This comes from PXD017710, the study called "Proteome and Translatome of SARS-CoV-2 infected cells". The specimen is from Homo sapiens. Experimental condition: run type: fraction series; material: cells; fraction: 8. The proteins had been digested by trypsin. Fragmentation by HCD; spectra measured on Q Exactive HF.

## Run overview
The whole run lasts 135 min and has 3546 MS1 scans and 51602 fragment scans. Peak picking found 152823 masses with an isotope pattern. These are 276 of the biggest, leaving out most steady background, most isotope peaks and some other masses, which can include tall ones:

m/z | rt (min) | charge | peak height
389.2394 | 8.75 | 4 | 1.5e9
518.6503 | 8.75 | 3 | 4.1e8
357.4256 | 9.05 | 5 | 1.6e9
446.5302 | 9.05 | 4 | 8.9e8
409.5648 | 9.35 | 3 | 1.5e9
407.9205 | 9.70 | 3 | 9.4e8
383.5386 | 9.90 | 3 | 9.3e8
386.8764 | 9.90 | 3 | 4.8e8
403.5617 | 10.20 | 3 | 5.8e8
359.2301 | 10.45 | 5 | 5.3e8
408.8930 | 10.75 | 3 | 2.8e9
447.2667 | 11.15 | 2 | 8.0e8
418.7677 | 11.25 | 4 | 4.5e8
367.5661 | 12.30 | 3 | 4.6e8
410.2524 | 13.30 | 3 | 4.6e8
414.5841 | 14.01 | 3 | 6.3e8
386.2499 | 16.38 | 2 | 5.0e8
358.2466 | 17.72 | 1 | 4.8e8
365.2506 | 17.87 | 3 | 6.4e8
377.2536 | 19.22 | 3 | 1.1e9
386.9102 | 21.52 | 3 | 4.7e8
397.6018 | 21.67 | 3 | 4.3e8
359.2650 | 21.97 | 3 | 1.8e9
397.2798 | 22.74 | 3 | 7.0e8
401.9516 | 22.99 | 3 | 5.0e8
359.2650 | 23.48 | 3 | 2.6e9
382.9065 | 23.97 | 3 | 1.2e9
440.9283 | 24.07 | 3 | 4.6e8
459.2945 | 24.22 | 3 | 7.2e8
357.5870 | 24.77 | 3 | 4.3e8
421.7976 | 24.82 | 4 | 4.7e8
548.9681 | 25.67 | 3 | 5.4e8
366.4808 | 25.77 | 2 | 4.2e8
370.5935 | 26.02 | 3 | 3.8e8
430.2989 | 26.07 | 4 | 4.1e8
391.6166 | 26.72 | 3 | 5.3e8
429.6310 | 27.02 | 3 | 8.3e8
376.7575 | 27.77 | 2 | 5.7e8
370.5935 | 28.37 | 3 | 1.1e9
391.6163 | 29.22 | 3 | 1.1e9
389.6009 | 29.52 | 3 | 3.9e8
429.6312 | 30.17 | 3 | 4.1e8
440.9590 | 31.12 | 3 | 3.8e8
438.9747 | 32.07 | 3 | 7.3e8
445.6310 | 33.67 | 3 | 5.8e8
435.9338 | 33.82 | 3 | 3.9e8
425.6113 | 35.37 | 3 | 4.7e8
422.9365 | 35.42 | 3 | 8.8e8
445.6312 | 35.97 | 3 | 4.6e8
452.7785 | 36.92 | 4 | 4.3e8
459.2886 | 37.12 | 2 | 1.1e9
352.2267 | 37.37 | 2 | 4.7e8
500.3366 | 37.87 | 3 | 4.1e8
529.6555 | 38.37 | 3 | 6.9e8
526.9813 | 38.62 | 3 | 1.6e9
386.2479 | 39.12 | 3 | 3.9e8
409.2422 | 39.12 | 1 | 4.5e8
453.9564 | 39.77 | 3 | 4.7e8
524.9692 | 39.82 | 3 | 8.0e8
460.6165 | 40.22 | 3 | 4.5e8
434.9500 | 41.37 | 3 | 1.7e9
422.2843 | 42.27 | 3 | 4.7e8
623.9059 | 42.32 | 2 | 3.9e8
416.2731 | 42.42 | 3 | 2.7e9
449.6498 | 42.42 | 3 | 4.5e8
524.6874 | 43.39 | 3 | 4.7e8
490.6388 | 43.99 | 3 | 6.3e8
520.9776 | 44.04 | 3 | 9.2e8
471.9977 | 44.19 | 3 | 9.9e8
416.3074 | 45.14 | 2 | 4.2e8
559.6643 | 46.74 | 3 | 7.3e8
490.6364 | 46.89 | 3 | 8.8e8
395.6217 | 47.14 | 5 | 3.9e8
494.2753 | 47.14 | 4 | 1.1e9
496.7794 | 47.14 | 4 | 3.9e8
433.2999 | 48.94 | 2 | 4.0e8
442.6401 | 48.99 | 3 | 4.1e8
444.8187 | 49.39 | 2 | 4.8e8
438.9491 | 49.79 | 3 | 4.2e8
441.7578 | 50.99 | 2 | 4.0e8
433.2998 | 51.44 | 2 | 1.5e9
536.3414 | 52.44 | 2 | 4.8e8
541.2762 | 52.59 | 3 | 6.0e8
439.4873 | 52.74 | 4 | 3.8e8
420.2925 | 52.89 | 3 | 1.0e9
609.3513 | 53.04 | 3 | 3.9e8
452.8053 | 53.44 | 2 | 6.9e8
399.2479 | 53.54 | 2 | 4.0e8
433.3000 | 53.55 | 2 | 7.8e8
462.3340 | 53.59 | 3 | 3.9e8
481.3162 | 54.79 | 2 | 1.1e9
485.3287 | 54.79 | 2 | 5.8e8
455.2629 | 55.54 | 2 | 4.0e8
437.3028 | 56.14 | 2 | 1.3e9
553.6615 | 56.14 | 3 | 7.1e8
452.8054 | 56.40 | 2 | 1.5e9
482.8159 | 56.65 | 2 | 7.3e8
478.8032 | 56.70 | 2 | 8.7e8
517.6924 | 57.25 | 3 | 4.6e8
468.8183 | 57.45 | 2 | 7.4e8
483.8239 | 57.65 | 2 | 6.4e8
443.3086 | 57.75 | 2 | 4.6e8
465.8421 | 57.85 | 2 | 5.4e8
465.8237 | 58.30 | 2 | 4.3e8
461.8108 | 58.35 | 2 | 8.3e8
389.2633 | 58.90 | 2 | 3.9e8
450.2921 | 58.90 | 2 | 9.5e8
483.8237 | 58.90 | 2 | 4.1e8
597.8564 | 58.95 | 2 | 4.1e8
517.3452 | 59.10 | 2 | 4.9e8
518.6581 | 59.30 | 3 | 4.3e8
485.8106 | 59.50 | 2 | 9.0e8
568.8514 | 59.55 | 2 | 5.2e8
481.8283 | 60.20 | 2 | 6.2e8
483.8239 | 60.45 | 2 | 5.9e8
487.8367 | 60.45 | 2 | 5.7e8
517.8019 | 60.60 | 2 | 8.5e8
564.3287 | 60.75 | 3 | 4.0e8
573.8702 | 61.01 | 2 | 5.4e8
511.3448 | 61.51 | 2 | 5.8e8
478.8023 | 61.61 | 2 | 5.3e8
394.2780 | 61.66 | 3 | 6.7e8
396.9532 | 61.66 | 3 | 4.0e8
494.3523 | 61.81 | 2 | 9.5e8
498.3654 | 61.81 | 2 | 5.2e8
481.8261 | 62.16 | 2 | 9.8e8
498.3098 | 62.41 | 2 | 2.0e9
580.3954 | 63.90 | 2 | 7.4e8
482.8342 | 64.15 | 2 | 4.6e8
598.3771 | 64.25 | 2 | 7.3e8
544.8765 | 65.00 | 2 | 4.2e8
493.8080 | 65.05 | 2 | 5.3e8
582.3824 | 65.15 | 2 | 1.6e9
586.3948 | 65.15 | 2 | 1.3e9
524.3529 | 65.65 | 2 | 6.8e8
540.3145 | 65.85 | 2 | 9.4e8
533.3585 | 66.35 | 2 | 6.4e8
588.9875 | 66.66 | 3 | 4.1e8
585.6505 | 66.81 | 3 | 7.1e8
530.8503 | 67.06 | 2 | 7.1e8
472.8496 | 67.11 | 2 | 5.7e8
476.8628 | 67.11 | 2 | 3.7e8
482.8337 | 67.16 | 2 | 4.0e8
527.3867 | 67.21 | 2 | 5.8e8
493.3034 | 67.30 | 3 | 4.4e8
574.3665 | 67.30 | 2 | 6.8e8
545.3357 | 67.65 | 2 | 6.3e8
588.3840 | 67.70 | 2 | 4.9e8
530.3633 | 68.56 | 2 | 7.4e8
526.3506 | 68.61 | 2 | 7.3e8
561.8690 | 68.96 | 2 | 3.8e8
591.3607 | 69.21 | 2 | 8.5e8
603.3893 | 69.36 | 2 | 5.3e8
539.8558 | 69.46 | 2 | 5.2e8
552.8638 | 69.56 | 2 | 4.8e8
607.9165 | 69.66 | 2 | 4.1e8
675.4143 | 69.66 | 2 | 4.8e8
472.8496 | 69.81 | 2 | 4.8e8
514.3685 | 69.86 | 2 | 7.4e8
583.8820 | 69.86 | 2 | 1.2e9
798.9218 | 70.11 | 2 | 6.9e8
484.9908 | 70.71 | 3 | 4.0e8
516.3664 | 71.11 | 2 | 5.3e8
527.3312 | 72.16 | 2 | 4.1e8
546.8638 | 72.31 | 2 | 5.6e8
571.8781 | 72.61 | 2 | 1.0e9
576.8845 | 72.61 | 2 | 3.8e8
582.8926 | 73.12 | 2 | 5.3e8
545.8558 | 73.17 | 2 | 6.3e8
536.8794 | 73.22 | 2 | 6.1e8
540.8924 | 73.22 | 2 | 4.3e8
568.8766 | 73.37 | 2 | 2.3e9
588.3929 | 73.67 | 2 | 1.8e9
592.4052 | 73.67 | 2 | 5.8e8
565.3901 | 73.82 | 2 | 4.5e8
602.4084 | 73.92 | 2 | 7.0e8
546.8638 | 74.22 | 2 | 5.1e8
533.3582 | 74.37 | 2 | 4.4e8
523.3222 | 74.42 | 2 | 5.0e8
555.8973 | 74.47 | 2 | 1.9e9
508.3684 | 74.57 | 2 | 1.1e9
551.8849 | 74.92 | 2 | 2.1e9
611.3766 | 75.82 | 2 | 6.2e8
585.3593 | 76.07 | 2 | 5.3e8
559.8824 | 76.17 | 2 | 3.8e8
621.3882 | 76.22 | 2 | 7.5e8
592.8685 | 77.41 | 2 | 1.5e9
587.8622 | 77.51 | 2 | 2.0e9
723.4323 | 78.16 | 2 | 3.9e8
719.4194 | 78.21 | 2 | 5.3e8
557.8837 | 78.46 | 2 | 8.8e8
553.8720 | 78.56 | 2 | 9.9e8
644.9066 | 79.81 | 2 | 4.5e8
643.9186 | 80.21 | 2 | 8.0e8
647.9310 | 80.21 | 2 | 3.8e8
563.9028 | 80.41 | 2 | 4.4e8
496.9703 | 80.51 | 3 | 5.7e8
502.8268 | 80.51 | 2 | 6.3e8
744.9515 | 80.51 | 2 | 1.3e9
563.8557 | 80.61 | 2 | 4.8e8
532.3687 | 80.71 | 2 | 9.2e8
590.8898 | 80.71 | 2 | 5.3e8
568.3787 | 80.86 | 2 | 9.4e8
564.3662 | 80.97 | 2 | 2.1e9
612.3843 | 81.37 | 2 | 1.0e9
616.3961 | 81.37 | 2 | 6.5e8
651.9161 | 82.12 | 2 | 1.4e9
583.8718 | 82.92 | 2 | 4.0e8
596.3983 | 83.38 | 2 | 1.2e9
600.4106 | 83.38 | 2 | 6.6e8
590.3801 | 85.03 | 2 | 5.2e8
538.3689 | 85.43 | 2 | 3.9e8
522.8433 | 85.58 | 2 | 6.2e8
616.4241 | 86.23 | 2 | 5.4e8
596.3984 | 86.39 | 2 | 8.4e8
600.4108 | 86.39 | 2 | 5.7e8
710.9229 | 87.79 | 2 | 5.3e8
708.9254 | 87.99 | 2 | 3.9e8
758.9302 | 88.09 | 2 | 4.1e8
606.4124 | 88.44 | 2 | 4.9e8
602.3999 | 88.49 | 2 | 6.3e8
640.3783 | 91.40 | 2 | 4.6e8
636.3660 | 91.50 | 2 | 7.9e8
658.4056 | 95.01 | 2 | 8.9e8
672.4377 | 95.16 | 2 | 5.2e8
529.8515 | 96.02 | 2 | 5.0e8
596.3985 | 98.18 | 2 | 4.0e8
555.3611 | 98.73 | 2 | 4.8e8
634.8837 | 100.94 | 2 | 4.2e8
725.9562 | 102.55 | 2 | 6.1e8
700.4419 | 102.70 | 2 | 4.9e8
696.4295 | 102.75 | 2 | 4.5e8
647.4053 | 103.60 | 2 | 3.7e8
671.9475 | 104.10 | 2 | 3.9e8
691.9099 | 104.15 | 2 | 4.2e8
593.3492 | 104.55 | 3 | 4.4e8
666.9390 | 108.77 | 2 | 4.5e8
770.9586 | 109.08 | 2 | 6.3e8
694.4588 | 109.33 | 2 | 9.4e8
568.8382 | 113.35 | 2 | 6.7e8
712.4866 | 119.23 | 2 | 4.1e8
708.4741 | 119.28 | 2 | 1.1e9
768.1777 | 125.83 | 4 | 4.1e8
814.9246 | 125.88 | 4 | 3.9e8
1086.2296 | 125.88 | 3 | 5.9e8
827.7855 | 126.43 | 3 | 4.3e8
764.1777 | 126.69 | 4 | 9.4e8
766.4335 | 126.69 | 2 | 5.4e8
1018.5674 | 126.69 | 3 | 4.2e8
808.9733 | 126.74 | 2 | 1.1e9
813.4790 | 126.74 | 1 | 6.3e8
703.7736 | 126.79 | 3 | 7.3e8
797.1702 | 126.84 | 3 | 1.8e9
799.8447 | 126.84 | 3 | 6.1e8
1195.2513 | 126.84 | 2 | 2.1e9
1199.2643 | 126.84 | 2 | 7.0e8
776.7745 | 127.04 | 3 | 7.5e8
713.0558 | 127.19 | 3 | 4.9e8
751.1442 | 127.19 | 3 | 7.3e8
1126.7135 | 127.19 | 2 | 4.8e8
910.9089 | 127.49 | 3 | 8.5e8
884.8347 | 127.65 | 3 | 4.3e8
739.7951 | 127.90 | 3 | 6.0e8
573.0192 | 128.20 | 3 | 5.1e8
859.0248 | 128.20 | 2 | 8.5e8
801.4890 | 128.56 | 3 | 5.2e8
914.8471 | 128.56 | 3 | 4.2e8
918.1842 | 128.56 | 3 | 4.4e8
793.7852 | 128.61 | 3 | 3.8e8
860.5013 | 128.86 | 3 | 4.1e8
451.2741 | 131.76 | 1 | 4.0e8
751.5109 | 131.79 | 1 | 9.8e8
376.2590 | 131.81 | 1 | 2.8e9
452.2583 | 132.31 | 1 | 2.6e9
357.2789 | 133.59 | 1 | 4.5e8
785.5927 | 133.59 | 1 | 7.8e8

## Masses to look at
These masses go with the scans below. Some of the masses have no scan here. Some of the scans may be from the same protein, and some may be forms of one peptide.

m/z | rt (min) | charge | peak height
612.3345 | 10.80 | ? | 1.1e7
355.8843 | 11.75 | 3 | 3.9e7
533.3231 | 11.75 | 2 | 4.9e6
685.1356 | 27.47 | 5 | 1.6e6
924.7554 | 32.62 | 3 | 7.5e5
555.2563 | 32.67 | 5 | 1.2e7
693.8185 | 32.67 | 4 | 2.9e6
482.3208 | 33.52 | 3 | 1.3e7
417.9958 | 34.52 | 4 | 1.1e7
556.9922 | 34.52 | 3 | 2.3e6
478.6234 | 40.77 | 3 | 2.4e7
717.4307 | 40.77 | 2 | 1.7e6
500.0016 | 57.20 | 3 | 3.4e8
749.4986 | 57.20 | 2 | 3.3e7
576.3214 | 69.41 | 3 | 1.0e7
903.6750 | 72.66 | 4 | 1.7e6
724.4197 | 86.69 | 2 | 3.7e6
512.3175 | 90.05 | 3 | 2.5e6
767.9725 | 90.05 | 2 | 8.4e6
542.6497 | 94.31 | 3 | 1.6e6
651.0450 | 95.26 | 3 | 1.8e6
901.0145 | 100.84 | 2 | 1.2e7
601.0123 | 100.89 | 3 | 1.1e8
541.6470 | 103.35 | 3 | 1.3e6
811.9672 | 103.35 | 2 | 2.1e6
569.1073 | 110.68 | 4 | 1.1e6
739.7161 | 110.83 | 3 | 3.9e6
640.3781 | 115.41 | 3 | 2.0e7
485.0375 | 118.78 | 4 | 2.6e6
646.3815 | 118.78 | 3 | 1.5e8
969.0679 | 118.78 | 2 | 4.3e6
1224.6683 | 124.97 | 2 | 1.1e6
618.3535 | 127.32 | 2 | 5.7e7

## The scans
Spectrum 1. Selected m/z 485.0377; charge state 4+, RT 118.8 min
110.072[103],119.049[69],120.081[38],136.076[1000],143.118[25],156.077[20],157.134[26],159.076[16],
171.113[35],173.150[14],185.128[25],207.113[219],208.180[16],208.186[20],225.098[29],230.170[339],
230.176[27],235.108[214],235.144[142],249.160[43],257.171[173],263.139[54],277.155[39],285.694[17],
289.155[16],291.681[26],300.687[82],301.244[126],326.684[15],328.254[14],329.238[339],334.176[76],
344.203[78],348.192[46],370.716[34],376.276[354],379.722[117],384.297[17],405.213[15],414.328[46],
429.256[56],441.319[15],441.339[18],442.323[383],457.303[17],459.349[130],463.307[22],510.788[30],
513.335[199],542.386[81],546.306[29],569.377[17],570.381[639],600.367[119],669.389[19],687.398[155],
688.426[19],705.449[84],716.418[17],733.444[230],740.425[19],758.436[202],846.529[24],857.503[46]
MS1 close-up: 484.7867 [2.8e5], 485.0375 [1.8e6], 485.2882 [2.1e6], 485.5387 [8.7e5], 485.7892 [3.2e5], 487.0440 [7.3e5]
Top candidate: [TMT6plex]-VIQYLAYVASSHK[TMT6plex], confident
Source protein: Myosin-9 (MYH9, P35579)
Peaks accounted for:
110.072 → immonium H
136.076 → immonium Y
143.118 → internal VA-CO
157.134 → internal LA-CO
159.076 → internal AS
171.113 → internal VA
185.128 → internal LA
207.113 → internal AY-CO
225.098 → internal SH
230.170 → tag ion
235.108 → internal AY
235.144 → internal YV-CO
249.160 → internal YL-CO
257.171 → y2++
263.139 → internal YV
277.155 → internal YL
291.681 → y3-H2O++
300.687 → y3++
301.244 → a1
329.238 → b1
334.176 → internal AYV
344.203 → y4++
348.192 → internal YLA
370.716 → y5-H2O++
376.276 → y1
379.722 → y5++
405.213 → internal IQY
414.328 → a2
429.256 → y6++
442.323 → b2
510.788 → y7++
513.335 → y2
542.386 → a3
546.306 → y8++
570.381 → b3
600.367 → y3
669.389 → y4-H2O
687.398 → y4
705.449 → a4
716.418 → b4-NH3
733.444 → b4
740.425 → y5-H2O
758.436 → y5
846.529 → b5
857.503 → y6

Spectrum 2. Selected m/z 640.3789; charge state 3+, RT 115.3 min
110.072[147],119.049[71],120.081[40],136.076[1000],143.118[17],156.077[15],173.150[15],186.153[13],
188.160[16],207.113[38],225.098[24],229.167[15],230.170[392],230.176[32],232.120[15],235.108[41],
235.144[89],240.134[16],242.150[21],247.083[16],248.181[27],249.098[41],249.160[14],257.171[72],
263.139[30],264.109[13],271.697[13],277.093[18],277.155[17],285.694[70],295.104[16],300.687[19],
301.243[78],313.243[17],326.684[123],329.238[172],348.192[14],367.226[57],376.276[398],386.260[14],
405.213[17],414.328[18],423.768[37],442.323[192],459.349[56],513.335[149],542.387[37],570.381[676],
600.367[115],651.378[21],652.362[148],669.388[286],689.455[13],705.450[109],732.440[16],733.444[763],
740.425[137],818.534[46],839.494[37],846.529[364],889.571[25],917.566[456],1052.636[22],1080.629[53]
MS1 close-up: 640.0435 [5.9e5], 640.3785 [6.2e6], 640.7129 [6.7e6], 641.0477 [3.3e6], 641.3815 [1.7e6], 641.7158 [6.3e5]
Top candidate: no confident match

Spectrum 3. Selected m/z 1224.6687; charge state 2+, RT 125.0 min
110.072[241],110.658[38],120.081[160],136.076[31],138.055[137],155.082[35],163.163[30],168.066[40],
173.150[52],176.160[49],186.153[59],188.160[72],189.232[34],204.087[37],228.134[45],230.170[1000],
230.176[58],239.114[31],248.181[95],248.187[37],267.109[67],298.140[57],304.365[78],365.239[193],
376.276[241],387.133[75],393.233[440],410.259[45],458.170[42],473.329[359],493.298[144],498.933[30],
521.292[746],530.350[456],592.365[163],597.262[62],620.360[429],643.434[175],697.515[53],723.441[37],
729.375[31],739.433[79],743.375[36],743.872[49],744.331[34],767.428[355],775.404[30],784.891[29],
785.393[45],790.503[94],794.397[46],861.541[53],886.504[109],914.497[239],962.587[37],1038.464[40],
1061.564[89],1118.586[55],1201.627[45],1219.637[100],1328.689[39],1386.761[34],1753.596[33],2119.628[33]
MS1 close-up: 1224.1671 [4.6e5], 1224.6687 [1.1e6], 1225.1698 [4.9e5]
Top candidate: [TMT6plex]-YQVFFFGTHETAFLGPK[TMT6plex] via the M+1 peak, confident
Source protein: Hepatoma-derived growth factor (HDGF, P51858)
Peaks accounted for:
110.072 → immonium H
120.081 → immonium F
136.076 → immonium Y
155.082 → internal GP
228.134 → internal QV
230.170 → tag ion
239.114 → internal TH
267.109 → internal HE
365.239 → a1
376.276 → y1
393.233 → b1
473.329 → y2
493.298 → a2
521.292 → b2
530.350 → y3
592.365 → a3
620.360 → b3
643.434 → y4
739.433 → a4
743.375 → b10++
743.872 → b10++ iso1
767.428 → b4
784.891 → b11-H2O++
785.393 → b11-H2O++ iso1
790.503 → y5
861.541 → y6
886.504 → a5
914.497 → b5
962.587 → y7
1061.564 → b6
1118.586 → b7
1201.627 → b8-H2O
1219.637 → b8
1386.761 → y11

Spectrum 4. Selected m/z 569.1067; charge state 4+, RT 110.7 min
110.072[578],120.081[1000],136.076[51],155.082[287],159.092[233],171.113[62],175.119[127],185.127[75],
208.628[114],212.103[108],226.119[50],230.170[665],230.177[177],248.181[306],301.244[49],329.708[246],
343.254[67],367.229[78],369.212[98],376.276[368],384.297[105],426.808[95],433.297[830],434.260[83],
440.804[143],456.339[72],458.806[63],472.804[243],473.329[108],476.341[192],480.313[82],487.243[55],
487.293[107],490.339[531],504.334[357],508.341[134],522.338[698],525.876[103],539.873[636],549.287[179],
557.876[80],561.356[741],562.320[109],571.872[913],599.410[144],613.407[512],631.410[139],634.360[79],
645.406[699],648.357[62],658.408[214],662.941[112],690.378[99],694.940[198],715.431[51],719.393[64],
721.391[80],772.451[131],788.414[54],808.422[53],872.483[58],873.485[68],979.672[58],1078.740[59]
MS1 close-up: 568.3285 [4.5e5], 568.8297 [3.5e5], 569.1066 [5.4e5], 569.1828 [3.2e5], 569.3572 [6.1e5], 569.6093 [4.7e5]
Top candidate: [TMT6plex]-M[Oxidation]K[TMT6plex]PLVVFVLGGPGAGK[TMT6plex], confident
Source protein: UMP-CMP kinase (CMPK1, P30085)
Peaks accounted for:
120.081 → immonium F
155.082 → internal GP
171.113 → internal LG
212.103 → internal GGP
226.119 → internal PGA
230.170 → tag ion
329.708 → y5++
376.276 → y1
433.297 → y2
472.804 → b4++
504.334 → y3
522.338 → b5++
561.356 → y4
571.872 → b6++
645.406 → b7++
658.408 → y5
694.940 → b8++
715.431 → y6
772.451 → y7
979.672 → b5-CH4SO
1078.740 → b6-CH4SO

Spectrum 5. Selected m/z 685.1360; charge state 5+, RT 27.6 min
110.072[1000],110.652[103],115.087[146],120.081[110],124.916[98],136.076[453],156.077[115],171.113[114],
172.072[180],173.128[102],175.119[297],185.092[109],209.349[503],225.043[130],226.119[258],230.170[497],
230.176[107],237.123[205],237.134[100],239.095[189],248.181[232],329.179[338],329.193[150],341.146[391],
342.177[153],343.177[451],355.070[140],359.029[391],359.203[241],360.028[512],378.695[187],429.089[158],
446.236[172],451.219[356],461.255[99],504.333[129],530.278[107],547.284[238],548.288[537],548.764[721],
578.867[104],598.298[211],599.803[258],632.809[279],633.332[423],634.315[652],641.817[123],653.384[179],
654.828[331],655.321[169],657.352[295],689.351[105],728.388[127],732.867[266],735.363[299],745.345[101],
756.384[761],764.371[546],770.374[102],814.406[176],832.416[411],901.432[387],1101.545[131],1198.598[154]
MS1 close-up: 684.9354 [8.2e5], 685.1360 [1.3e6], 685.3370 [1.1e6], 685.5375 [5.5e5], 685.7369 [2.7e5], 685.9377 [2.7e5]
Top candidate: [TMT6plex]-SGSSHAPQDVSLSYPQHHVGNSSPTSTSPSR via the M+1 peak, probable
Source protein: RNA-binding protein 7 (RBM7, Q9Y580)
Peaks accounted for:
110.072 → immonium H
136.076 → immonium Y
172.072 → internal GN
175.119 → y1
185.092 → internal SP
226.119 → internal PQ
230.170 → tag ion
237.134 → internal HV
341.146 → internal PQD
342.177 → y3-NH3
343.177 → b5++
359.203 → y3
378.695 → b6++
446.236 → y4
451.219 → y9-H2O++
461.255 → b3
530.278 → b4-H2O
547.284 → y5
548.288 → b4
548.764 → b9++
598.298 → b10++
632.809 → b11-H2O++
634.315 → y6
641.817 → b11++
689.351 → b12-H2O++
728.388 → a6
732.867 → b13-H2O++
735.363 → y7
756.384 → b6
814.406 → y8-H2O
832.416 → y8
901.432 → y9-H2O

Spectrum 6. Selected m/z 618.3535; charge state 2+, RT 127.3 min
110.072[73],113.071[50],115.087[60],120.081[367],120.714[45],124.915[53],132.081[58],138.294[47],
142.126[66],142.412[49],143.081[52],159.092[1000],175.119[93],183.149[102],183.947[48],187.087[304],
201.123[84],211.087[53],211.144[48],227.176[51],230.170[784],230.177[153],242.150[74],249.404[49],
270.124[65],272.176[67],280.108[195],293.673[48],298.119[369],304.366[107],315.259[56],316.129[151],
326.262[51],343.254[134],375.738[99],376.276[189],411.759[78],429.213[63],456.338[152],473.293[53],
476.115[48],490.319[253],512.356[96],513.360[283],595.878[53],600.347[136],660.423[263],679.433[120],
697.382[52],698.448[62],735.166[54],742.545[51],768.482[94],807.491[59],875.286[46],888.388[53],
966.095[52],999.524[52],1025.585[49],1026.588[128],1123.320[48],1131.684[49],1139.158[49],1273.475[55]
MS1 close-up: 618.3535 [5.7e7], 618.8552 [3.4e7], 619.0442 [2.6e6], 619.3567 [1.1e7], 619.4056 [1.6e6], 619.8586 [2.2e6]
Top candidate: [Acetyl]-SWLFGINK[TMT6plex], likely
Source protein: ATPase family AAA domain-containing protein 3A (ATAD3A, Q9NVI7), if the peptide is right
Peaks accounted for:
120.081 → immonium F
159.092 → immonium W
230.170 → tag ion
298.119 → b2-H2O
316.129 → b2
376.276 → y1
429.213 → b3
473.293 → y2-NH3
490.319 → y2
660.423 → y4
807.491 → y5

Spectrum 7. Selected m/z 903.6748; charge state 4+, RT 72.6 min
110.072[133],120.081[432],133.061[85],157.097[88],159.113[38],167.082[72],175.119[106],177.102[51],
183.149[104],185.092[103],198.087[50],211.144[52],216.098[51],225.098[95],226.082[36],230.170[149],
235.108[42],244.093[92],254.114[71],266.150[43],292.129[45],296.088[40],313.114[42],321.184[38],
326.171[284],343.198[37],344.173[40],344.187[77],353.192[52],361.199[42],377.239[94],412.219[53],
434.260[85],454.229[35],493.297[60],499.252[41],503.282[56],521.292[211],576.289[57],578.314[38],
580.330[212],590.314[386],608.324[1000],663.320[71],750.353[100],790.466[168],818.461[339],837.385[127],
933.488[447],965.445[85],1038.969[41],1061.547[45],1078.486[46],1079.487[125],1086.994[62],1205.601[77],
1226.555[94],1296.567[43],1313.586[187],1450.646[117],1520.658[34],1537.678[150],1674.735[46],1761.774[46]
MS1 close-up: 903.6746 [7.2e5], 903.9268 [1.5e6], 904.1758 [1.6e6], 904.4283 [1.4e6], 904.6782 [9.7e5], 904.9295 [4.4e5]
Top candidate: [TMT6plex]-FGSSPLDQSGFSPSVQSHSHSFNQSSSSQWR, confident
Source protein: RNA-binding protein 7 (RBM7, Q9Y580)
Peaks accounted for:
110.072 → immonium H
120.081 → immonium F
157.097 → internal SP-CO
167.082 → internal SP-H2O
175.119 → y1
183.149 → internal PL-CO
185.092 → internal SP
198.087 → internal QS-H2O
211.144 → internal PL
216.098 → internal QS
225.098 → internal SH
230.170 → tag ion
235.108 → internal FS
244.093 → internal DQ
292.129 → internal SGF
326.171 → internal PLD
344.173 → y2-NH3
361.199 → y2
377.239 → b1
412.219 → internal PSVQ
434.260 → b2
454.229 → internal PLDQ
493.297 → a3
499.252 → internal PSVQS
503.282 → b3-H2O
521.292 → b3
576.289 → y4
580.330 → a4
590.314 → b4-H2O
608.324 → b4
663.320 → y5
750.353 → y6
790.466 → a6
818.461 → b6
837.385 → y7
933.488 → b7
965.445 → y8
1061.547 → b8
1078.486 → y19-NH3++
1079.487 → y9
1086.994 → y19++
1205.601 → b10
1226.555 → y10
1296.567 → y11-NH3
1313.586 → y11
1450.646 → y12
1520.658 → y13-NH3
1537.678 → y13
1674.735 → y14
1761.774 → y15

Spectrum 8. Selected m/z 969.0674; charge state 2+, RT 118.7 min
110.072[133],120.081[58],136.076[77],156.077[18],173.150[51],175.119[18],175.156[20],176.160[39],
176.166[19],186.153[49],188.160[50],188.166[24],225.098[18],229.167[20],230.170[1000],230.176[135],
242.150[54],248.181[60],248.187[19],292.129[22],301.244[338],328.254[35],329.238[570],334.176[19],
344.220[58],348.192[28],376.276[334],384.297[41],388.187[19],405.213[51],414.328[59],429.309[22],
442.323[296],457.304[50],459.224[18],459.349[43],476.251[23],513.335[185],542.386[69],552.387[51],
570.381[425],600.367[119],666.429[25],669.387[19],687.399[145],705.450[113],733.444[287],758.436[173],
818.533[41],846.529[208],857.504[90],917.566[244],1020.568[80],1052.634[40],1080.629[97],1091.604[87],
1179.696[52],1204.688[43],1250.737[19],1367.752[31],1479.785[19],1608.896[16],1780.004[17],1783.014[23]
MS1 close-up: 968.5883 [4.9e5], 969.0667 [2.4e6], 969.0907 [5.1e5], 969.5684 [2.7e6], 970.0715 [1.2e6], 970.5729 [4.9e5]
The same neutral mass as scan 1, in a different charge state and at about the same time. The peaks in common include scan 1's b4, b5, y1, y2, y3, y4, y5 and y6.
Top candidate: [TMT6plex]-VIQYLAYVASSHK[TMT6plex], confident
Source protein: Myosin-9 (MYH9, P35579)
Peaks accounted for:
110.072 → immonium H
136.076 → immonium Y
225.098 → internal SH
230.170 → tag ion
242.150 → internal IQ
292.129 → internal QY
301.244 → a1
329.238 → b1
334.176 → internal AYV
348.192 → internal YLA
376.276 → y1
405.213 → internal IQY
414.328 → a2
442.323 → b2
476.251 → internal QYLA
513.335 → y2
542.386 → a3
570.381 → b3
600.367 → y3
669.387 → y4-H2O
687.399 → y4
705.450 → a4
733.444 → b4
758.436 → y5
818.533 → a5
846.529 → b5
857.504 → y6
917.566 → b6
1020.568 → y7
1052.634 → a7
1080.629 → b7
1091.604 → y8
1179.696 → b8
1204.688 → y9
1250.737 → b9
1367.752 → y10
1608.896 → y12

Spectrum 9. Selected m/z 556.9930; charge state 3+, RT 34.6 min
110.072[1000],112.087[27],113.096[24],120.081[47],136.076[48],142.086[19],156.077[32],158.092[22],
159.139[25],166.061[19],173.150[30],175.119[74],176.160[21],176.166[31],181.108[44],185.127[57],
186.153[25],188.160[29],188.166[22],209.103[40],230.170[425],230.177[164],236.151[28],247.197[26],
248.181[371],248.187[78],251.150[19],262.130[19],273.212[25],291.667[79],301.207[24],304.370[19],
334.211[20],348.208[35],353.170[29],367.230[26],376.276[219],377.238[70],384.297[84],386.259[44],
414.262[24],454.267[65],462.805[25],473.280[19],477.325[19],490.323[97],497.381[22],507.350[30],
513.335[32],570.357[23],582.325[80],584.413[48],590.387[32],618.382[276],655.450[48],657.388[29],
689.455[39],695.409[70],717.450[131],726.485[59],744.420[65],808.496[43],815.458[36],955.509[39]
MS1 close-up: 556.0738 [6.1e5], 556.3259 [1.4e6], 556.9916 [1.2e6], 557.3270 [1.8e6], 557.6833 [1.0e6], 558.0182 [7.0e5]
Top candidate: [TMT6plex]-FLQVHASSGHK[TMT6plex], confident
Source protein: Protein pelota homolog (PELO, Q9BRX2)
Peaks accounted for:
110.072 → immonium H
120.081 → immonium F
181.108 → internal HA-CO
209.103 → internal HA
230.170 → tag ion
376.276 → y1
377.238 → b1
454.267 → b6-H2O++
490.323 → b2
513.335 → y2
570.357 → y3
590.387 → a3
618.382 → b3
657.388 → y4
689.455 → a4
717.450 → b4
744.420 → y5
815.458 → y6

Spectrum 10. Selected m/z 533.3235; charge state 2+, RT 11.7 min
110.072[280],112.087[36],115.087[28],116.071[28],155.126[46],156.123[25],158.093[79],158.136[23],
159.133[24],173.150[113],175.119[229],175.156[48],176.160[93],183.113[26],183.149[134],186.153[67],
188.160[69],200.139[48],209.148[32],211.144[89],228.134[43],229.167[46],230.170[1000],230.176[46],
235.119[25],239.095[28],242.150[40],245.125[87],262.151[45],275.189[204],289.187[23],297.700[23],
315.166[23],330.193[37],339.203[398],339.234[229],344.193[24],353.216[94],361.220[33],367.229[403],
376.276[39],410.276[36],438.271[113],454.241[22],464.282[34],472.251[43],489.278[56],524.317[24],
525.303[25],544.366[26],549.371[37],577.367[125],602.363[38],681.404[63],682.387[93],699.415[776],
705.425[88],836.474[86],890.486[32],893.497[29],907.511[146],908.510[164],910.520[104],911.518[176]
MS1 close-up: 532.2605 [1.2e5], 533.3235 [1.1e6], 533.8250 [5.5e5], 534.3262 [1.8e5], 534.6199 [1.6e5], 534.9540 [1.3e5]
Top candidate: [TMT6plex]-HPIQVSR, confident
Source protein: ATPase family AAA domain-containing protein 3A (ATAD3A, Q9NVI7) (or a close relative)
Peaks accounted for:
110.072 → immonium H
112.087 → immonium R-NH3
158.093 → y1-NH3
175.119 → y1
183.149 → internal PI-CO
200.139 → internal QV-CO
211.144 → internal PI
228.134 → internal QV
230.170 → tag ion
242.150 → internal IQ
245.125 → y2-NH3
262.151 → y2
315.166 → internal QVS
339.203 → internal PIQ
339.234 → a1
344.193 → y3-NH3
353.216 → b4++
361.220 → y3
367.229 → b1
438.271 → internal PIQV
464.282 → b2
472.251 → y4-NH3
489.278 → y4
524.317 → p-H2O++
525.303 → internal PIQVS
549.371 → a3
577.367 → b3
602.363 → y5
681.404 → y6-H2O
682.387 → y6-NH3
699.415 → y6
705.425 → b4

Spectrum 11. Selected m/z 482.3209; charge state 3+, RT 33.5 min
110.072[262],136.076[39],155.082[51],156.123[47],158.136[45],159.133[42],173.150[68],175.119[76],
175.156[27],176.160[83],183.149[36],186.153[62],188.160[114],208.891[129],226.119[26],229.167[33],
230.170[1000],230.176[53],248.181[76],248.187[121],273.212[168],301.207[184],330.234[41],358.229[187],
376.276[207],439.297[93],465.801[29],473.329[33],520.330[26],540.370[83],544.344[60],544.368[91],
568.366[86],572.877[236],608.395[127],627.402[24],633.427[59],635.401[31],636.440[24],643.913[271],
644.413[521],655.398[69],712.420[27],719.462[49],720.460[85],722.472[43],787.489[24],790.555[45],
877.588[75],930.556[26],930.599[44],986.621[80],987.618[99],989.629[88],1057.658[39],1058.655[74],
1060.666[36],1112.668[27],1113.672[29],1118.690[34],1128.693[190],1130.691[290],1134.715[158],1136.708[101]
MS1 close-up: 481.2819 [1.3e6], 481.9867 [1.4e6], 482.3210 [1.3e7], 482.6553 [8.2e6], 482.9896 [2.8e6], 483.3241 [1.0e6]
Top candidate: [TMT6plex]-AGPLSGK[TMT6plex]K[TMT6plex], confident
Source protein: Probable ATP-dependent RNA helicase DDX5 (DDX5, P17844)
Peaks accounted for:
230.170 → tag ion
273.212 → a1
301.207 → b1
330.234 → a2
358.229 → b2
376.276 → y1
439.297 → y4++
540.370 → a4
544.368 → y6++
568.366 → b4
572.877 → y7++
627.402 → a5
655.398 → b5
712.420 → b6
790.555 → y3
877.588 → y4

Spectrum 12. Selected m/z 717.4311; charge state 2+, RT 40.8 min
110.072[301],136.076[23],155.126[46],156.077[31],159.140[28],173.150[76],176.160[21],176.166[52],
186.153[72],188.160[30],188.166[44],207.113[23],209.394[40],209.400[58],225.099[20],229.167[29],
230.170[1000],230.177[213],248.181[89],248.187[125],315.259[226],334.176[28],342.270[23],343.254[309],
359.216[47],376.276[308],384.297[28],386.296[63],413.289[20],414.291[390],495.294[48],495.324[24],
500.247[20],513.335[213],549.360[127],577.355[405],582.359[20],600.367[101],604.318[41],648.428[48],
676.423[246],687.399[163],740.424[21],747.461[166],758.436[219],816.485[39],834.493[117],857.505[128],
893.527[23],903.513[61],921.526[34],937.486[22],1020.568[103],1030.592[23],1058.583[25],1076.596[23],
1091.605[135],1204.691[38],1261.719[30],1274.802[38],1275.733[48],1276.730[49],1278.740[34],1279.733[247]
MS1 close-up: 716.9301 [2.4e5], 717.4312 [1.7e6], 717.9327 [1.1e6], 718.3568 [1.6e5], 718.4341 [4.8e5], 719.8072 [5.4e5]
Compared with scan 8, this peptide measures about 503.27 Da lighter. Recurring here: that scan's y1, y2, y3, y4, y5, y6, y7 and y8. Moved by the same mass: scan 8's b5 to 343.254 (b1 here), b6 to 414.291 (b2 here), b7 to 577.355 (b3 here), b8 to 676.423 (b4 here), b9 to 747.461 (b5 here).
Top candidate: [TMT6plex]-LAYVASSHK[TMT6plex], confident
Source protein: Myosin-9 (MYH9, P35579)
Peaks accounted for:
110.072 → immonium H
136.076 → immonium Y
225.099 → internal SH
230.170 → tag ion
315.259 → a1
334.176 → internal AYV
343.254 → b1
376.276 → y1
386.296 → a2
414.291 → b2
495.324 → y2-H2O
513.335 → y2
549.360 → a3
577.355 → b3
582.359 → y3-H2O
600.367 → y3
648.428 → a4
676.423 → b4
687.399 → y4
740.424 → y5-H2O
747.461 → b5
758.436 → y5
816.485 → b6-H2O
834.493 → b6
857.505 → y6
893.527 → a7
903.513 → b7-H2O
921.526 → b7
1020.568 → y7
1030.592 → a8
1058.583 → b8
1091.605 → y8

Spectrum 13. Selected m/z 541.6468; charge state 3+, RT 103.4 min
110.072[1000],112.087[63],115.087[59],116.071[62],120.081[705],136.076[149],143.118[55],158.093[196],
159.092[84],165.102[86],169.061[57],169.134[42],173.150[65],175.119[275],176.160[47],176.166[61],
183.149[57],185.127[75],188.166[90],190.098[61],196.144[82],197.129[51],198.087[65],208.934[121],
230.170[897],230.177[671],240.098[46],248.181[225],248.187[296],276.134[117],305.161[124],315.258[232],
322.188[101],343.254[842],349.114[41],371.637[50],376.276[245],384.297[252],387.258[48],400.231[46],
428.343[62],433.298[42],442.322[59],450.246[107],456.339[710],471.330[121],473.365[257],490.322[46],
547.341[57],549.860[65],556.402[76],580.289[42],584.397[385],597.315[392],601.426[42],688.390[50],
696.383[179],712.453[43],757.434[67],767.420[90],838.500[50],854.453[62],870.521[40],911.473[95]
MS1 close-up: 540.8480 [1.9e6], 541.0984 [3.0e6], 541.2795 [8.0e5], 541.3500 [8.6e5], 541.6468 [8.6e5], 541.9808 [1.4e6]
Top candidate: [TMT6plex]-LLQQGSAVFQFR, confident
Source protein: Dolichol kinase (DOLK, Q9UPQ8)
Peaks accounted for:
112.087 → immonium R-NH3
120.081 → immonium F
158.093 → y1-NH3
175.119 → y1
230.170 → tag ion
276.134 → internal FQ
305.161 → y2-NH3
315.258 → a1
322.188 → y2
343.254 → b1
428.343 → a2
450.246 → y3
456.339 → b2
556.402 → a3
580.289 → y4-NH3
584.397 → b3
597.315 → y4
696.383 → y5
712.453 → b4
767.420 → y6
838.500 → b6-H2O
854.453 → y7
911.473 → y8

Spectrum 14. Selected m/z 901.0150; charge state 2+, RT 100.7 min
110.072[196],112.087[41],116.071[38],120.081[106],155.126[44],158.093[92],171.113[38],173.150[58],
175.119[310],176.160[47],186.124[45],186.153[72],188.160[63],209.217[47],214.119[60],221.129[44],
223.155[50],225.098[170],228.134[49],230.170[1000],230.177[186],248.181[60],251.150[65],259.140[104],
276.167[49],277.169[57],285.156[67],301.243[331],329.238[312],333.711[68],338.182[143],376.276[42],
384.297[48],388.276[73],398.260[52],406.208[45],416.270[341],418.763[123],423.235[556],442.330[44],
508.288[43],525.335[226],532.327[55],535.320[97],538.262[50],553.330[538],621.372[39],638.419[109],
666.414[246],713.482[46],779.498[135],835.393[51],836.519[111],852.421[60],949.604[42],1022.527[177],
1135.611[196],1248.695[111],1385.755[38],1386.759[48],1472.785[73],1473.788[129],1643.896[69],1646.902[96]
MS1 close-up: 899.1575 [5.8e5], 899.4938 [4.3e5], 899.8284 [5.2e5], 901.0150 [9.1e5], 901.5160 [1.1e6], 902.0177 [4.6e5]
Top candidate: [TMT6plex]-VSHLLGINVTDFTR, confident
Source protein: Myosin-9 (MYH9, P35579)
Peaks accounted for:
110.072 → immonium H
112.087 → immonium R-NH3
120.081 → immonium F
158.093 → y1-NH3
171.113 → internal LG
175.119 → y1
186.124 → internal NV-CO
214.119 → internal NV
223.155 → internal HL-CO
225.098 → internal SH
228.134 → internal IN
230.170 → tag ion
251.150 → internal HL
259.140 → y2-NH3
276.167 → y2
285.156 → internal GIN
301.243 → a1
329.238 → b1
338.182 → internal SHL
388.276 → a2
398.260 → b2-H2O
406.208 → y3-NH3
416.270 → b2
423.235 → y3
525.335 → a3
532.327 → b8++
535.320 → b3-H2O
538.262 → y4
553.330 → b3
638.419 → a4
666.414 → b4
779.498 → b5
835.393 → y7-NH3
836.519 → b6
852.421 → y7
949.604 → b7
1022.527 → y9
1135.611 → y10
1248.695 → y11
1385.755 → y12
1386.759 → y12 iso1
1472.785 → y13
1473.788 → y13 iso1

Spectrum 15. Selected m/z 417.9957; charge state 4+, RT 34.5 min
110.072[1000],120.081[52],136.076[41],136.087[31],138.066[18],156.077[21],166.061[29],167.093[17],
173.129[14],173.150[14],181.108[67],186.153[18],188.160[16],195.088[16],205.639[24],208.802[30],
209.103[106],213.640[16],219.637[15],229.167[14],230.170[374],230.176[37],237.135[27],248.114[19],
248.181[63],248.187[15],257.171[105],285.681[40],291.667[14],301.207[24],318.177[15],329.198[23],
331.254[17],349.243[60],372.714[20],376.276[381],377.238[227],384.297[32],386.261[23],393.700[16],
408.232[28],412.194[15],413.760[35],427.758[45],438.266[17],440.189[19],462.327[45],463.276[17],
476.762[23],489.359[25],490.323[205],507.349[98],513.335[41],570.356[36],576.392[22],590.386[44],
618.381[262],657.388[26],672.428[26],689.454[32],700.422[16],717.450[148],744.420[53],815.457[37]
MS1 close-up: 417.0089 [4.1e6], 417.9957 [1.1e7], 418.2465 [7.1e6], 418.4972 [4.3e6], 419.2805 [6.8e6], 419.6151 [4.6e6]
The same neutral mass as scan 9, at another charge and at about the same time. The peaks in common include that scan's b3, b4, y1, y2, y3, y4, y5 and y6.
Top candidate: [TMT6plex]-FLQVHASSGHK[TMT6plex], confident
Source protein: Protein pelota homolog (PELO, Q9BRX2)
Peaks accounted for:
110.072 → immonium H
120.081 → immonium F
167.093 → internal GH-CO
181.108 → internal HA-CO
195.088 → internal GH
209.103 → internal HA
230.170 → tag ion
237.135 → internal VH
257.171 → y2++
285.681 → y3++
318.177 → y7+++
329.198 → y4++
349.243 → a1
372.714 → y5++
376.276 → y1
377.238 → b1
408.232 → y6++
427.758 → b5++
462.327 → a2
463.276 → b6++
476.762 → y7++
490.323 → b2
513.335 → y2
570.356 → y3
590.386 → a3
618.381 → b3
657.388 → y4
689.454 → a4
700.422 → b4-NH3
717.450 → b4
744.420 → y5
815.457 → y6

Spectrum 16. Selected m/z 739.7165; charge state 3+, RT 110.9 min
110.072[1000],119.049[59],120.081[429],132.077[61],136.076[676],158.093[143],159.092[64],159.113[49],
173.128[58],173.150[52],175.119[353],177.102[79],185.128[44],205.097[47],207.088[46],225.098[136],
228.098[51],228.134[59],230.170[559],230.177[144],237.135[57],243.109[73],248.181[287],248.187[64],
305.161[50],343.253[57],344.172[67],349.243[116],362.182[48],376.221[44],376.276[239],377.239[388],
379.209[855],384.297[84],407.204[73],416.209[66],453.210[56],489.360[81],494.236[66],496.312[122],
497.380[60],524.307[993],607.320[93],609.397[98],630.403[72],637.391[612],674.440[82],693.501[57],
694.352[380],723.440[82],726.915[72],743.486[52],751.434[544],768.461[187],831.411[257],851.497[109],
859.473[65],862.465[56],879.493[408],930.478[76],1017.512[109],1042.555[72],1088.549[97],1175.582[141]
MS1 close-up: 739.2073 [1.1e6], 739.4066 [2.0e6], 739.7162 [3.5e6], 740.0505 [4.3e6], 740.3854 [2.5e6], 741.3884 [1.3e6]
Top candidate: [TMT6plex]-FFLNQYSASVHSLDGFR, confident
Source protein: Acidic fibroblast growth factor intracellular-binding protein (FIBP, O43427)
Peaks accounted for:
110.072 → immonium H
120.081 → immonium F
136.076 → immonium Y
158.093 → y1-NH3
175.119 → y1
177.102 → internal GF-CO
205.097 → internal GF
207.088 → internal HS-H2O
225.098 → internal HS
228.134 → internal LN
230.170 → tag ion
237.135 → internal VH
243.109 → internal NQ
305.161 → y2-NH3
349.243 → a1
362.182 → y3-NH3
377.239 → b1
379.209 → y3
407.204 → y7-H2O++
416.209 → y7++
453.210 → internal HSLD
494.236 → y4
496.312 → a2
524.307 → b2
607.320 → y5
609.397 → a3
637.391 → b3
694.352 → y6
723.440 → a4
751.434 → b4
831.411 → y7
851.497 → a5
879.493 → b5
930.478 → y8
1017.512 → y9
1042.555 → b6
1088.549 → y10
1175.582 → y11

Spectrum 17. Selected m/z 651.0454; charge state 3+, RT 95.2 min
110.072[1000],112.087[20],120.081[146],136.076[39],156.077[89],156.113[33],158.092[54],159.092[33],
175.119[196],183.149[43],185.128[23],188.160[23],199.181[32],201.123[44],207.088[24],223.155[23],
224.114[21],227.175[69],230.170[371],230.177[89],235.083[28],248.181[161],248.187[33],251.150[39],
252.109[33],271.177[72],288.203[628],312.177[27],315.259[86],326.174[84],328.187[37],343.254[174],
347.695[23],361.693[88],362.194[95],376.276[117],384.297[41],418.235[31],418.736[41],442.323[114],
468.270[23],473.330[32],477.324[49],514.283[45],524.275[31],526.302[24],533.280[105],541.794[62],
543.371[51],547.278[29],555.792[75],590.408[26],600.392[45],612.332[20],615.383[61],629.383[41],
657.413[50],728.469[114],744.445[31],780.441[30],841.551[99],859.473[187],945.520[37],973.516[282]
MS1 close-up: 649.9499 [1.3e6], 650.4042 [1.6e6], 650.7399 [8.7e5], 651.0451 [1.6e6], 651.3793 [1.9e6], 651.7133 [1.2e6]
Top candidate: [TMT6plex]-IVTGGSDNHLILVDLR, confident
Source protein: Serine hydroxymethyltransferase, cytosolic (SHMT1, P34896)
Peaks accounted for:
110.072 → immonium H
112.087 → immonium R-NH3
158.092 → y1-NH3
175.119 → y1
199.181 → internal LI-CO
201.123 → internal VT
223.155 → internal HL-CO
224.114 → internal NH-CO
227.175 → internal LI
230.170 → tag ion
251.150 → internal HL
252.109 → internal NH
271.177 → y2-NH3
288.203 → y2
315.259 → a1
328.187 → internal LVD
343.254 → b1
442.323 → b2
543.371 → b3
547.278 → b9-NH3++
555.792 → b9++
600.392 → b4
612.332 → b10++
615.383 → y5
657.413 → b5
728.469 → y6
744.445 → b6
841.551 → y7
859.473 → b7
945.520 → a8
973.516 → b8

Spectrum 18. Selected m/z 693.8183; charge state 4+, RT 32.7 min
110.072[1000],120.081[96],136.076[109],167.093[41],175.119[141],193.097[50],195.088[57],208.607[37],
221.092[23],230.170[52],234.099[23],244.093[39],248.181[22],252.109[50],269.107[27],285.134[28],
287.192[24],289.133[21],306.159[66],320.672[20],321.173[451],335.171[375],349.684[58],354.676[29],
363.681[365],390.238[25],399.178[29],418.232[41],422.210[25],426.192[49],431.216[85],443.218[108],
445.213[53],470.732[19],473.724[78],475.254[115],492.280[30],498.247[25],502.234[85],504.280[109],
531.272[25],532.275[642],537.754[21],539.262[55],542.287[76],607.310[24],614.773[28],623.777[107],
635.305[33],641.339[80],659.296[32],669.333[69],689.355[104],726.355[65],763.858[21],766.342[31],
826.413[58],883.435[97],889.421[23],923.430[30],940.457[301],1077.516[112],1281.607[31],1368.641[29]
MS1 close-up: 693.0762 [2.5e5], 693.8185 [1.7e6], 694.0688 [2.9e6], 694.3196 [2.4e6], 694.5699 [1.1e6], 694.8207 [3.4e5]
Top candidate: [TMT6plex]-GMGGHGYGGAGDASSGFHGGHFVHMR, confident
Source protein: Heterogeneous nuclear ribonucleoprotein H3 (HNRNPH3, P31942)
Peaks accounted for:
110.072 → immonium H
120.081 → immonium F
136.076 → immonium Y
167.093 → internal GH-CO
175.119 → y1
193.097 → internal GY-CO
195.088 → internal GH
221.092 → internal GY
230.170 → tag ion
244.093 → internal AGD
252.109 → internal GGH
269.107 → internal HM
285.134 → internal FH
287.192 → b1
289.133 → y2-NH3
306.159 → y2
335.171 → b5++
354.676 → b6-H2O++
363.681 → b6++
390.238 → a2
399.178 → internal GFHG
418.232 → b2
426.192 → y3-NH3
443.218 → y3
445.213 → b7++
470.732 → y8++
473.724 → b8++
475.254 → b3
502.234 → b9++
504.280 → a4
532.275 → b4
537.754 → b10++
539.262 → y9++
542.287 → y4
614.773 → b12-H2O++
623.777 → b12++
641.339 → a5
659.296 → b13++
669.333 → b5
689.355 → y5
726.355 → b6
763.858 → y14++
826.413 → y6
883.435 → y7
889.421 → b7
923.430 → y8-NH3
940.457 → y8
1077.516 → y9
1281.607 → y11
1368.641 → y12

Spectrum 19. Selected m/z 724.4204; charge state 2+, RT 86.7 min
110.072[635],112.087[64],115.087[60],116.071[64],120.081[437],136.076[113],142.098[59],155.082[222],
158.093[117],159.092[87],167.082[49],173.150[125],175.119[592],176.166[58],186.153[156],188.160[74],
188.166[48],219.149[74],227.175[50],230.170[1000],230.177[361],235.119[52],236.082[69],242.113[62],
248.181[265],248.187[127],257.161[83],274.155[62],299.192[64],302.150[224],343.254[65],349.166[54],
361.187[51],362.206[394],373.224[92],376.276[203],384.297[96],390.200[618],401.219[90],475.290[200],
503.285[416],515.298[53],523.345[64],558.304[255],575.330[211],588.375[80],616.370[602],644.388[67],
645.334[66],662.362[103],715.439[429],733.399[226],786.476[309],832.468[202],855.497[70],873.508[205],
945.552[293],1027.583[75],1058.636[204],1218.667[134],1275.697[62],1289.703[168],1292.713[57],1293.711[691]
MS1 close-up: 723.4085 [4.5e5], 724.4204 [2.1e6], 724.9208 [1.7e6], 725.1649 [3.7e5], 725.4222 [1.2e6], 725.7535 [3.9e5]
Top candidate: [TMT6plex]-C[Carbamidomethyl]ILVASPGFVR, confident
Source protein: Protein pelota homolog (PELO, Q9BRX2)
Peaks accounted for:
112.087 → immonium R-NH3
120.081 → immonium F
155.082 → internal PG
158.093 → y1-NH3
175.119 → y1
227.175 → internal IL
230.170 → tag ion
242.113 → internal SPG
257.161 → y2-NH3
302.150 → internal PGF
362.206 → a1
390.200 → b1
401.219 → internal PGFV
475.290 → a2
503.285 → b2
558.304 → y5-NH3
575.330 → y5
588.375 → a3
616.370 → b3
645.334 → y6-NH3
662.362 → y6
715.439 → b4
733.399 → y7
786.476 → b5
832.468 → y8
855.497 → b6-H2O
873.508 → b6
945.552 → y9
1027.583 → b8
1058.636 → y10

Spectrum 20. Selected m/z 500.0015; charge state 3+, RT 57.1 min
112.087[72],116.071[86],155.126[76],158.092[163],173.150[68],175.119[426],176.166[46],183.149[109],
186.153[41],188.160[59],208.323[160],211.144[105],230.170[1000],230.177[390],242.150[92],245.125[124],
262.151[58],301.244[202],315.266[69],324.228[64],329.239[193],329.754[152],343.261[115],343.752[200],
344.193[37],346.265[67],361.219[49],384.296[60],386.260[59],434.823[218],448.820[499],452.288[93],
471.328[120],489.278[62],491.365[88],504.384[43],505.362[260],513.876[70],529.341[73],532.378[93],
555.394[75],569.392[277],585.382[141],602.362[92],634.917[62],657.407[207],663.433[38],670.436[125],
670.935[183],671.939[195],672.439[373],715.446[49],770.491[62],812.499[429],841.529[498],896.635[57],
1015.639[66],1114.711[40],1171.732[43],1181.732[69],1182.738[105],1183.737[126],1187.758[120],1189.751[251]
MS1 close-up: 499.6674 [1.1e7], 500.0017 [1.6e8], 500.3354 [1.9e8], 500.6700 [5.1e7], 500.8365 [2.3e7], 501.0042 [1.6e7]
Top candidate: [TMT6plex]-VK[TMT6plex]PLLQVSR, confident
Source protein: Myosin-9 (MYH9, P35579)
Peaks accounted for:
112.087 → immonium R-NH3
158.092 → y1-NH3
175.119 → y1
230.170 → tag ion
245.125 → y2-NH3
262.151 → y2
301.244 → a1
324.228 → internal PLL
329.239 → b1
343.752 → b2++
344.193 → y3-NH3
361.219 → y3
448.820 → b4++
452.288 → internal PLLQ
489.278 → y4
505.362 → b5++
569.392 → b6++
585.382 → y8++
602.362 → y5
715.446 → y6
812.499 → y7
896.635 → b4

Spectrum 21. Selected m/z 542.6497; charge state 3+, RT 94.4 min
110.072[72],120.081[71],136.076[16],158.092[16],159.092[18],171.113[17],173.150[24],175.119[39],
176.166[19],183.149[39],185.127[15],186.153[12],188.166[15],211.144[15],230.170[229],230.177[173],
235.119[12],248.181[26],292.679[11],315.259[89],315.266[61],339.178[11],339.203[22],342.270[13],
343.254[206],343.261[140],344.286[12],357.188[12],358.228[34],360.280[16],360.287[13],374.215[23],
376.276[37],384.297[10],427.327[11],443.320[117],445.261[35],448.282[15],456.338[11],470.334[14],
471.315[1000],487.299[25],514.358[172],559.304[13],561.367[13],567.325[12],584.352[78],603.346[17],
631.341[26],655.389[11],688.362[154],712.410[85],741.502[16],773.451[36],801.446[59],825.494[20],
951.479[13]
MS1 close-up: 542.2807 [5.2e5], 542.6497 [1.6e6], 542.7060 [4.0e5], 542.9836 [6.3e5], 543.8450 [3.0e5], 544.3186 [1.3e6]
Top candidate: [TMT6plex]-QSWGLLGAPIQAR, confident
Source protein: Coiled-coil domain-containing protein 22 (CCDC22, O60826)
Peaks accounted for:
158.092 → y1-NH3
159.092 → immonium W
175.119 → y1
230.170 → tag ion
292.679 → y5++
357.188 → y3-NH3
358.228 → b1
374.215 → y3
445.261 → b2
487.299 → y4
567.325 → y5-NH3
584.352 → y5
603.346 → a3
631.341 → b3
655.389 → y6
688.362 → b4
712.410 → y7
773.451 → a5
801.446 → b5
825.494 → y8

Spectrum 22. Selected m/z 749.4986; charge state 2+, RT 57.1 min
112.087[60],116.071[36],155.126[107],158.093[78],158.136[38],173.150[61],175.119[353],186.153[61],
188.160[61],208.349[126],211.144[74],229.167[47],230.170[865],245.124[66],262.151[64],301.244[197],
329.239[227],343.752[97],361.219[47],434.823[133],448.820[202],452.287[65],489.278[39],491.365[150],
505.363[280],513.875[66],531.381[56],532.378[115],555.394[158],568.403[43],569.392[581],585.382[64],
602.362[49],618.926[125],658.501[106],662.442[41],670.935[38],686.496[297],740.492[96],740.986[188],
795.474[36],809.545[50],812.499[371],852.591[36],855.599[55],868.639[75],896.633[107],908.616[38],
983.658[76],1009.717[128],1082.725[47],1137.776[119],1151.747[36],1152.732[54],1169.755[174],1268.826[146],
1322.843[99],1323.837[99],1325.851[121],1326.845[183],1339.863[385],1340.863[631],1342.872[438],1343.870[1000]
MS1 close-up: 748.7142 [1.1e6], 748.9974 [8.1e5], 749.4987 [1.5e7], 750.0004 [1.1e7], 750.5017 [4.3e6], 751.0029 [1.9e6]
Same neutral mass as scan 20, at another charge and at about the same time. The peaks in common include scan 20's b6++, y1, y2, y3, y4, y5, y7 and y8++.
Top candidate: [TMT6plex]-VK[TMT6plex]PLLQVSR, confident
Source protein: Myosin-9 (MYH9, P35579)
Peaks accounted for:
112.087 → immonium R-NH3
158.093 → y1-NH3
175.119 → y1
211.144 → internal PL
230.170 → tag ion
245.124 → y2-NH3
262.151 → y2
301.244 → a1
329.239 → b1
361.219 → y3
448.820 → b4++
452.287 → internal PLLQ
489.278 → y4
505.363 → b5++
568.403 → internal K[TMT6plex]PL
569.392 → b6++
585.382 → y8++
602.362 → y5
618.926 → b7++
658.501 → a2
662.442 → b8++
686.496 → b2
740.492 → p-H2O++
740.986 → p-NH3++
795.474 → y7-NH3
812.499 → y7
868.639 → a4
896.633 → b4
1009.717 → b5
1137.776 → b6
1151.747 → y8-H2O
1152.732 → y8-NH3
1169.755 → y8

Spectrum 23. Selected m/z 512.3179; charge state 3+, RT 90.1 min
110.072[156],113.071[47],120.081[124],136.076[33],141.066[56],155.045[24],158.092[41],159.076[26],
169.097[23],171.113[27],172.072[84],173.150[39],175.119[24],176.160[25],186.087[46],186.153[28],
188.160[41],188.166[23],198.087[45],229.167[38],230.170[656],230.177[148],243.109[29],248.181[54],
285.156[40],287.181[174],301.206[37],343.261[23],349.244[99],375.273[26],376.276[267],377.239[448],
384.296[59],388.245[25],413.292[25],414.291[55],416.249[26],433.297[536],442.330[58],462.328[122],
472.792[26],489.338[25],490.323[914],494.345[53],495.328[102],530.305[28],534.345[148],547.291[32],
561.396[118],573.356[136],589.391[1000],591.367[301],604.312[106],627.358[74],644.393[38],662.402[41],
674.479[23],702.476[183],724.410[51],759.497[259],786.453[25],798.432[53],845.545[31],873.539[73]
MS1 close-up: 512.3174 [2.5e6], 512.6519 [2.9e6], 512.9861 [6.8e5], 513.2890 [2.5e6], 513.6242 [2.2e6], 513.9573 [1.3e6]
Top candidate: [TMT6plex]-FLVIGNAGTGK[TMT6plex], confident
Source protein: Ras-related protein Rab-4A (RAB4A, P20338)
Peaks accounted for:
120.081 → immonium F
141.066 → internal GT-H2O
158.092 → internal NA-CO
159.076 → internal GT
171.113 → internal IG
172.072 → internal GN
186.087 → internal NA
230.170 → tag ion
243.109 → internal GNA
285.156 → internal IGN
287.181 → y4-H2O++
349.244 → a1
376.276 → y1
377.239 → b1
433.297 → y2
462.328 → a2
490.323 → b2
534.345 → y3
561.396 → a3
573.356 → y4-H2O
589.391 → b3
591.367 → y4
644.393 → y5-H2O
662.402 → y5
674.479 → a4
702.476 → b4
759.497 → b5
845.545 → a6
873.539 → b6
Probably mixed in: [TMT6plex]-WMGPIPPAVNAR (3+), giving y1 175.119, y5 530.305, b2 547.291, b3 604.312, y6 627.358, y7 724.410

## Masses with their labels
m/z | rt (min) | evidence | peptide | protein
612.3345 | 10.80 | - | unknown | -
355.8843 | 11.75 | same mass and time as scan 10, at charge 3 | [TMT6plex]-HPIQVSR | ATAD3A (or a close relative)
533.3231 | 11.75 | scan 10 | [TMT6plex]-HPIQVSR | ATAD3A (or a close relative)
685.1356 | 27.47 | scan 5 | [TMT6plex]-SGSSHAPQDVSLSYPQHHVGNSSPTSTSPSR via the M+1 peak | RBM7
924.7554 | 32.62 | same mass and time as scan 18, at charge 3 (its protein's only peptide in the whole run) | [TMT6plex]-GMGGHGYGGAGDASSGFHGGHFVHMR | HNRNPH3 (rests on one peptide)
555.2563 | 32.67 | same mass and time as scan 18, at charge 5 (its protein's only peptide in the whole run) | [TMT6plex]-GMGGHGYGGAGDASSGFHGGHFVHMR | HNRNPH3 (rests on one peptide)
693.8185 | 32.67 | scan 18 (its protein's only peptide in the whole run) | [TMT6plex]-GMGGHGYGGAGDASSGFHGGHFVHMR | HNRNPH3 (rests on one peptide)
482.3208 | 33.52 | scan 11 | [TMT6plex]-AGPLSGK[TMT6plex]K[TMT6plex] | DDX5
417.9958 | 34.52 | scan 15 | [TMT6plex]-FLQVHASSGHK[TMT6plex] | PELO
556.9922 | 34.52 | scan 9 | [TMT6plex]-FLQVHASSGHK[TMT6plex] | PELO
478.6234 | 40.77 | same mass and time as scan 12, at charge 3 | [TMT6plex]-LAYVASSHK[TMT6plex] | MYH9
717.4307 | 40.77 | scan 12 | [TMT6plex]-LAYVASSHK[TMT6plex] | MYH9
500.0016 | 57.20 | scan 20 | [TMT6plex]-VK[TMT6plex]PLLQVSR | MYH9
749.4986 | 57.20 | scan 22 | [TMT6plex]-VK[TMT6plex]PLLQVSR | MYH9
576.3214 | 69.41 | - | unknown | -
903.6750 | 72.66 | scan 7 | [TMT6plex]-FGSSPLDQSGFSPSVQSHSHSFNQSSSSQWR | RBM7
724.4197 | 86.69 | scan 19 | [TMT6plex]-C[Carbamidomethyl]ILVASPGFVR | PELO
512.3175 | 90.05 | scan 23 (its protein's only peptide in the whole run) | [TMT6plex]-FLVIGNAGTGK[TMT6plex] | RAB4A (rests on one peptide)
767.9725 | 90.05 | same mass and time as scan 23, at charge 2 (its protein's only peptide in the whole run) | [TMT6plex]-FLVIGNAGTGK[TMT6plex] | RAB4A (rests on one peptide)
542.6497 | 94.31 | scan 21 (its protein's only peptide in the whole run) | [TMT6plex]-QSWGLLGAPIQAR | CCDC22 (rests on one peptide)
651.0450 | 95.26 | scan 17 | [TMT6plex]-IVTGGSDNHLILVDLR | SHMT1
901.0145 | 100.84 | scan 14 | [TMT6plex]-VSHLLGINVTDFTR | MYH9
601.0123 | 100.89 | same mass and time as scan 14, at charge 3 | [TMT6plex]-VSHLLGINVTDFTR | MYH9
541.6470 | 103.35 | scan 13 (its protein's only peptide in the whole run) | [TMT6plex]-LLQQGSAVFQFR | DOLK (rests on one peptide)
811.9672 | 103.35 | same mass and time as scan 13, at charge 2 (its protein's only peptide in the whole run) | [TMT6plex]-LLQQGSAVFQFR | DOLK (rests on one peptide)
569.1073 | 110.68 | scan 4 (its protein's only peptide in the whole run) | [TMT6plex]-M[Oxidation]K[TMT6plex]PLVVFVLGGPGAGK[TMT6plex] | CMPK1 (rests on one peptide)
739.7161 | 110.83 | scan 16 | [TMT6plex]-FFLNQYSASVHSLDGFR | FIBP
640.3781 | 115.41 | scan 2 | unknown | -
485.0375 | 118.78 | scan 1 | [TMT6plex]-VIQYLAYVASSHK[TMT6plex] | MYH9
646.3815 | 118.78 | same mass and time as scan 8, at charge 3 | [TMT6plex]-VIQYLAYVASSHK[TMT6plex] | MYH9
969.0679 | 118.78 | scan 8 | [TMT6plex]-VIQYLAYVASSHK[TMT6plex] | MYH9
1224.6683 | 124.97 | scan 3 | [TMT6plex]-YQVFFFGTHETAFLGPK[TMT6plex] via the M+1 peak | HDGF
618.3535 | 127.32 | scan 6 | [Acetyl]-SWLFGINK[TMT6plex] (uncertain) | ATAD3A, if the peptide is right

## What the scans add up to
- Scans 1, 8, 12, 14, 20 and 22: 4 peptides of Myosin-9 (MYH9, P35579). These scans cover residues 187-199, 374-387 and 834-842 of its 1960 residues.
- Scans 5 and 7: 2 peptides of RNA-binding protein 7 (RBM7, Q9Y580). These scans cover residues 86-116 and 160-190 of its 266 residues.
- Scans 9, 15 and 19: 2 peptides of Protein pelota homolog (PELO, Q9BRX2). These scans cover residues 204-214 and 240-250 of its 385 residues.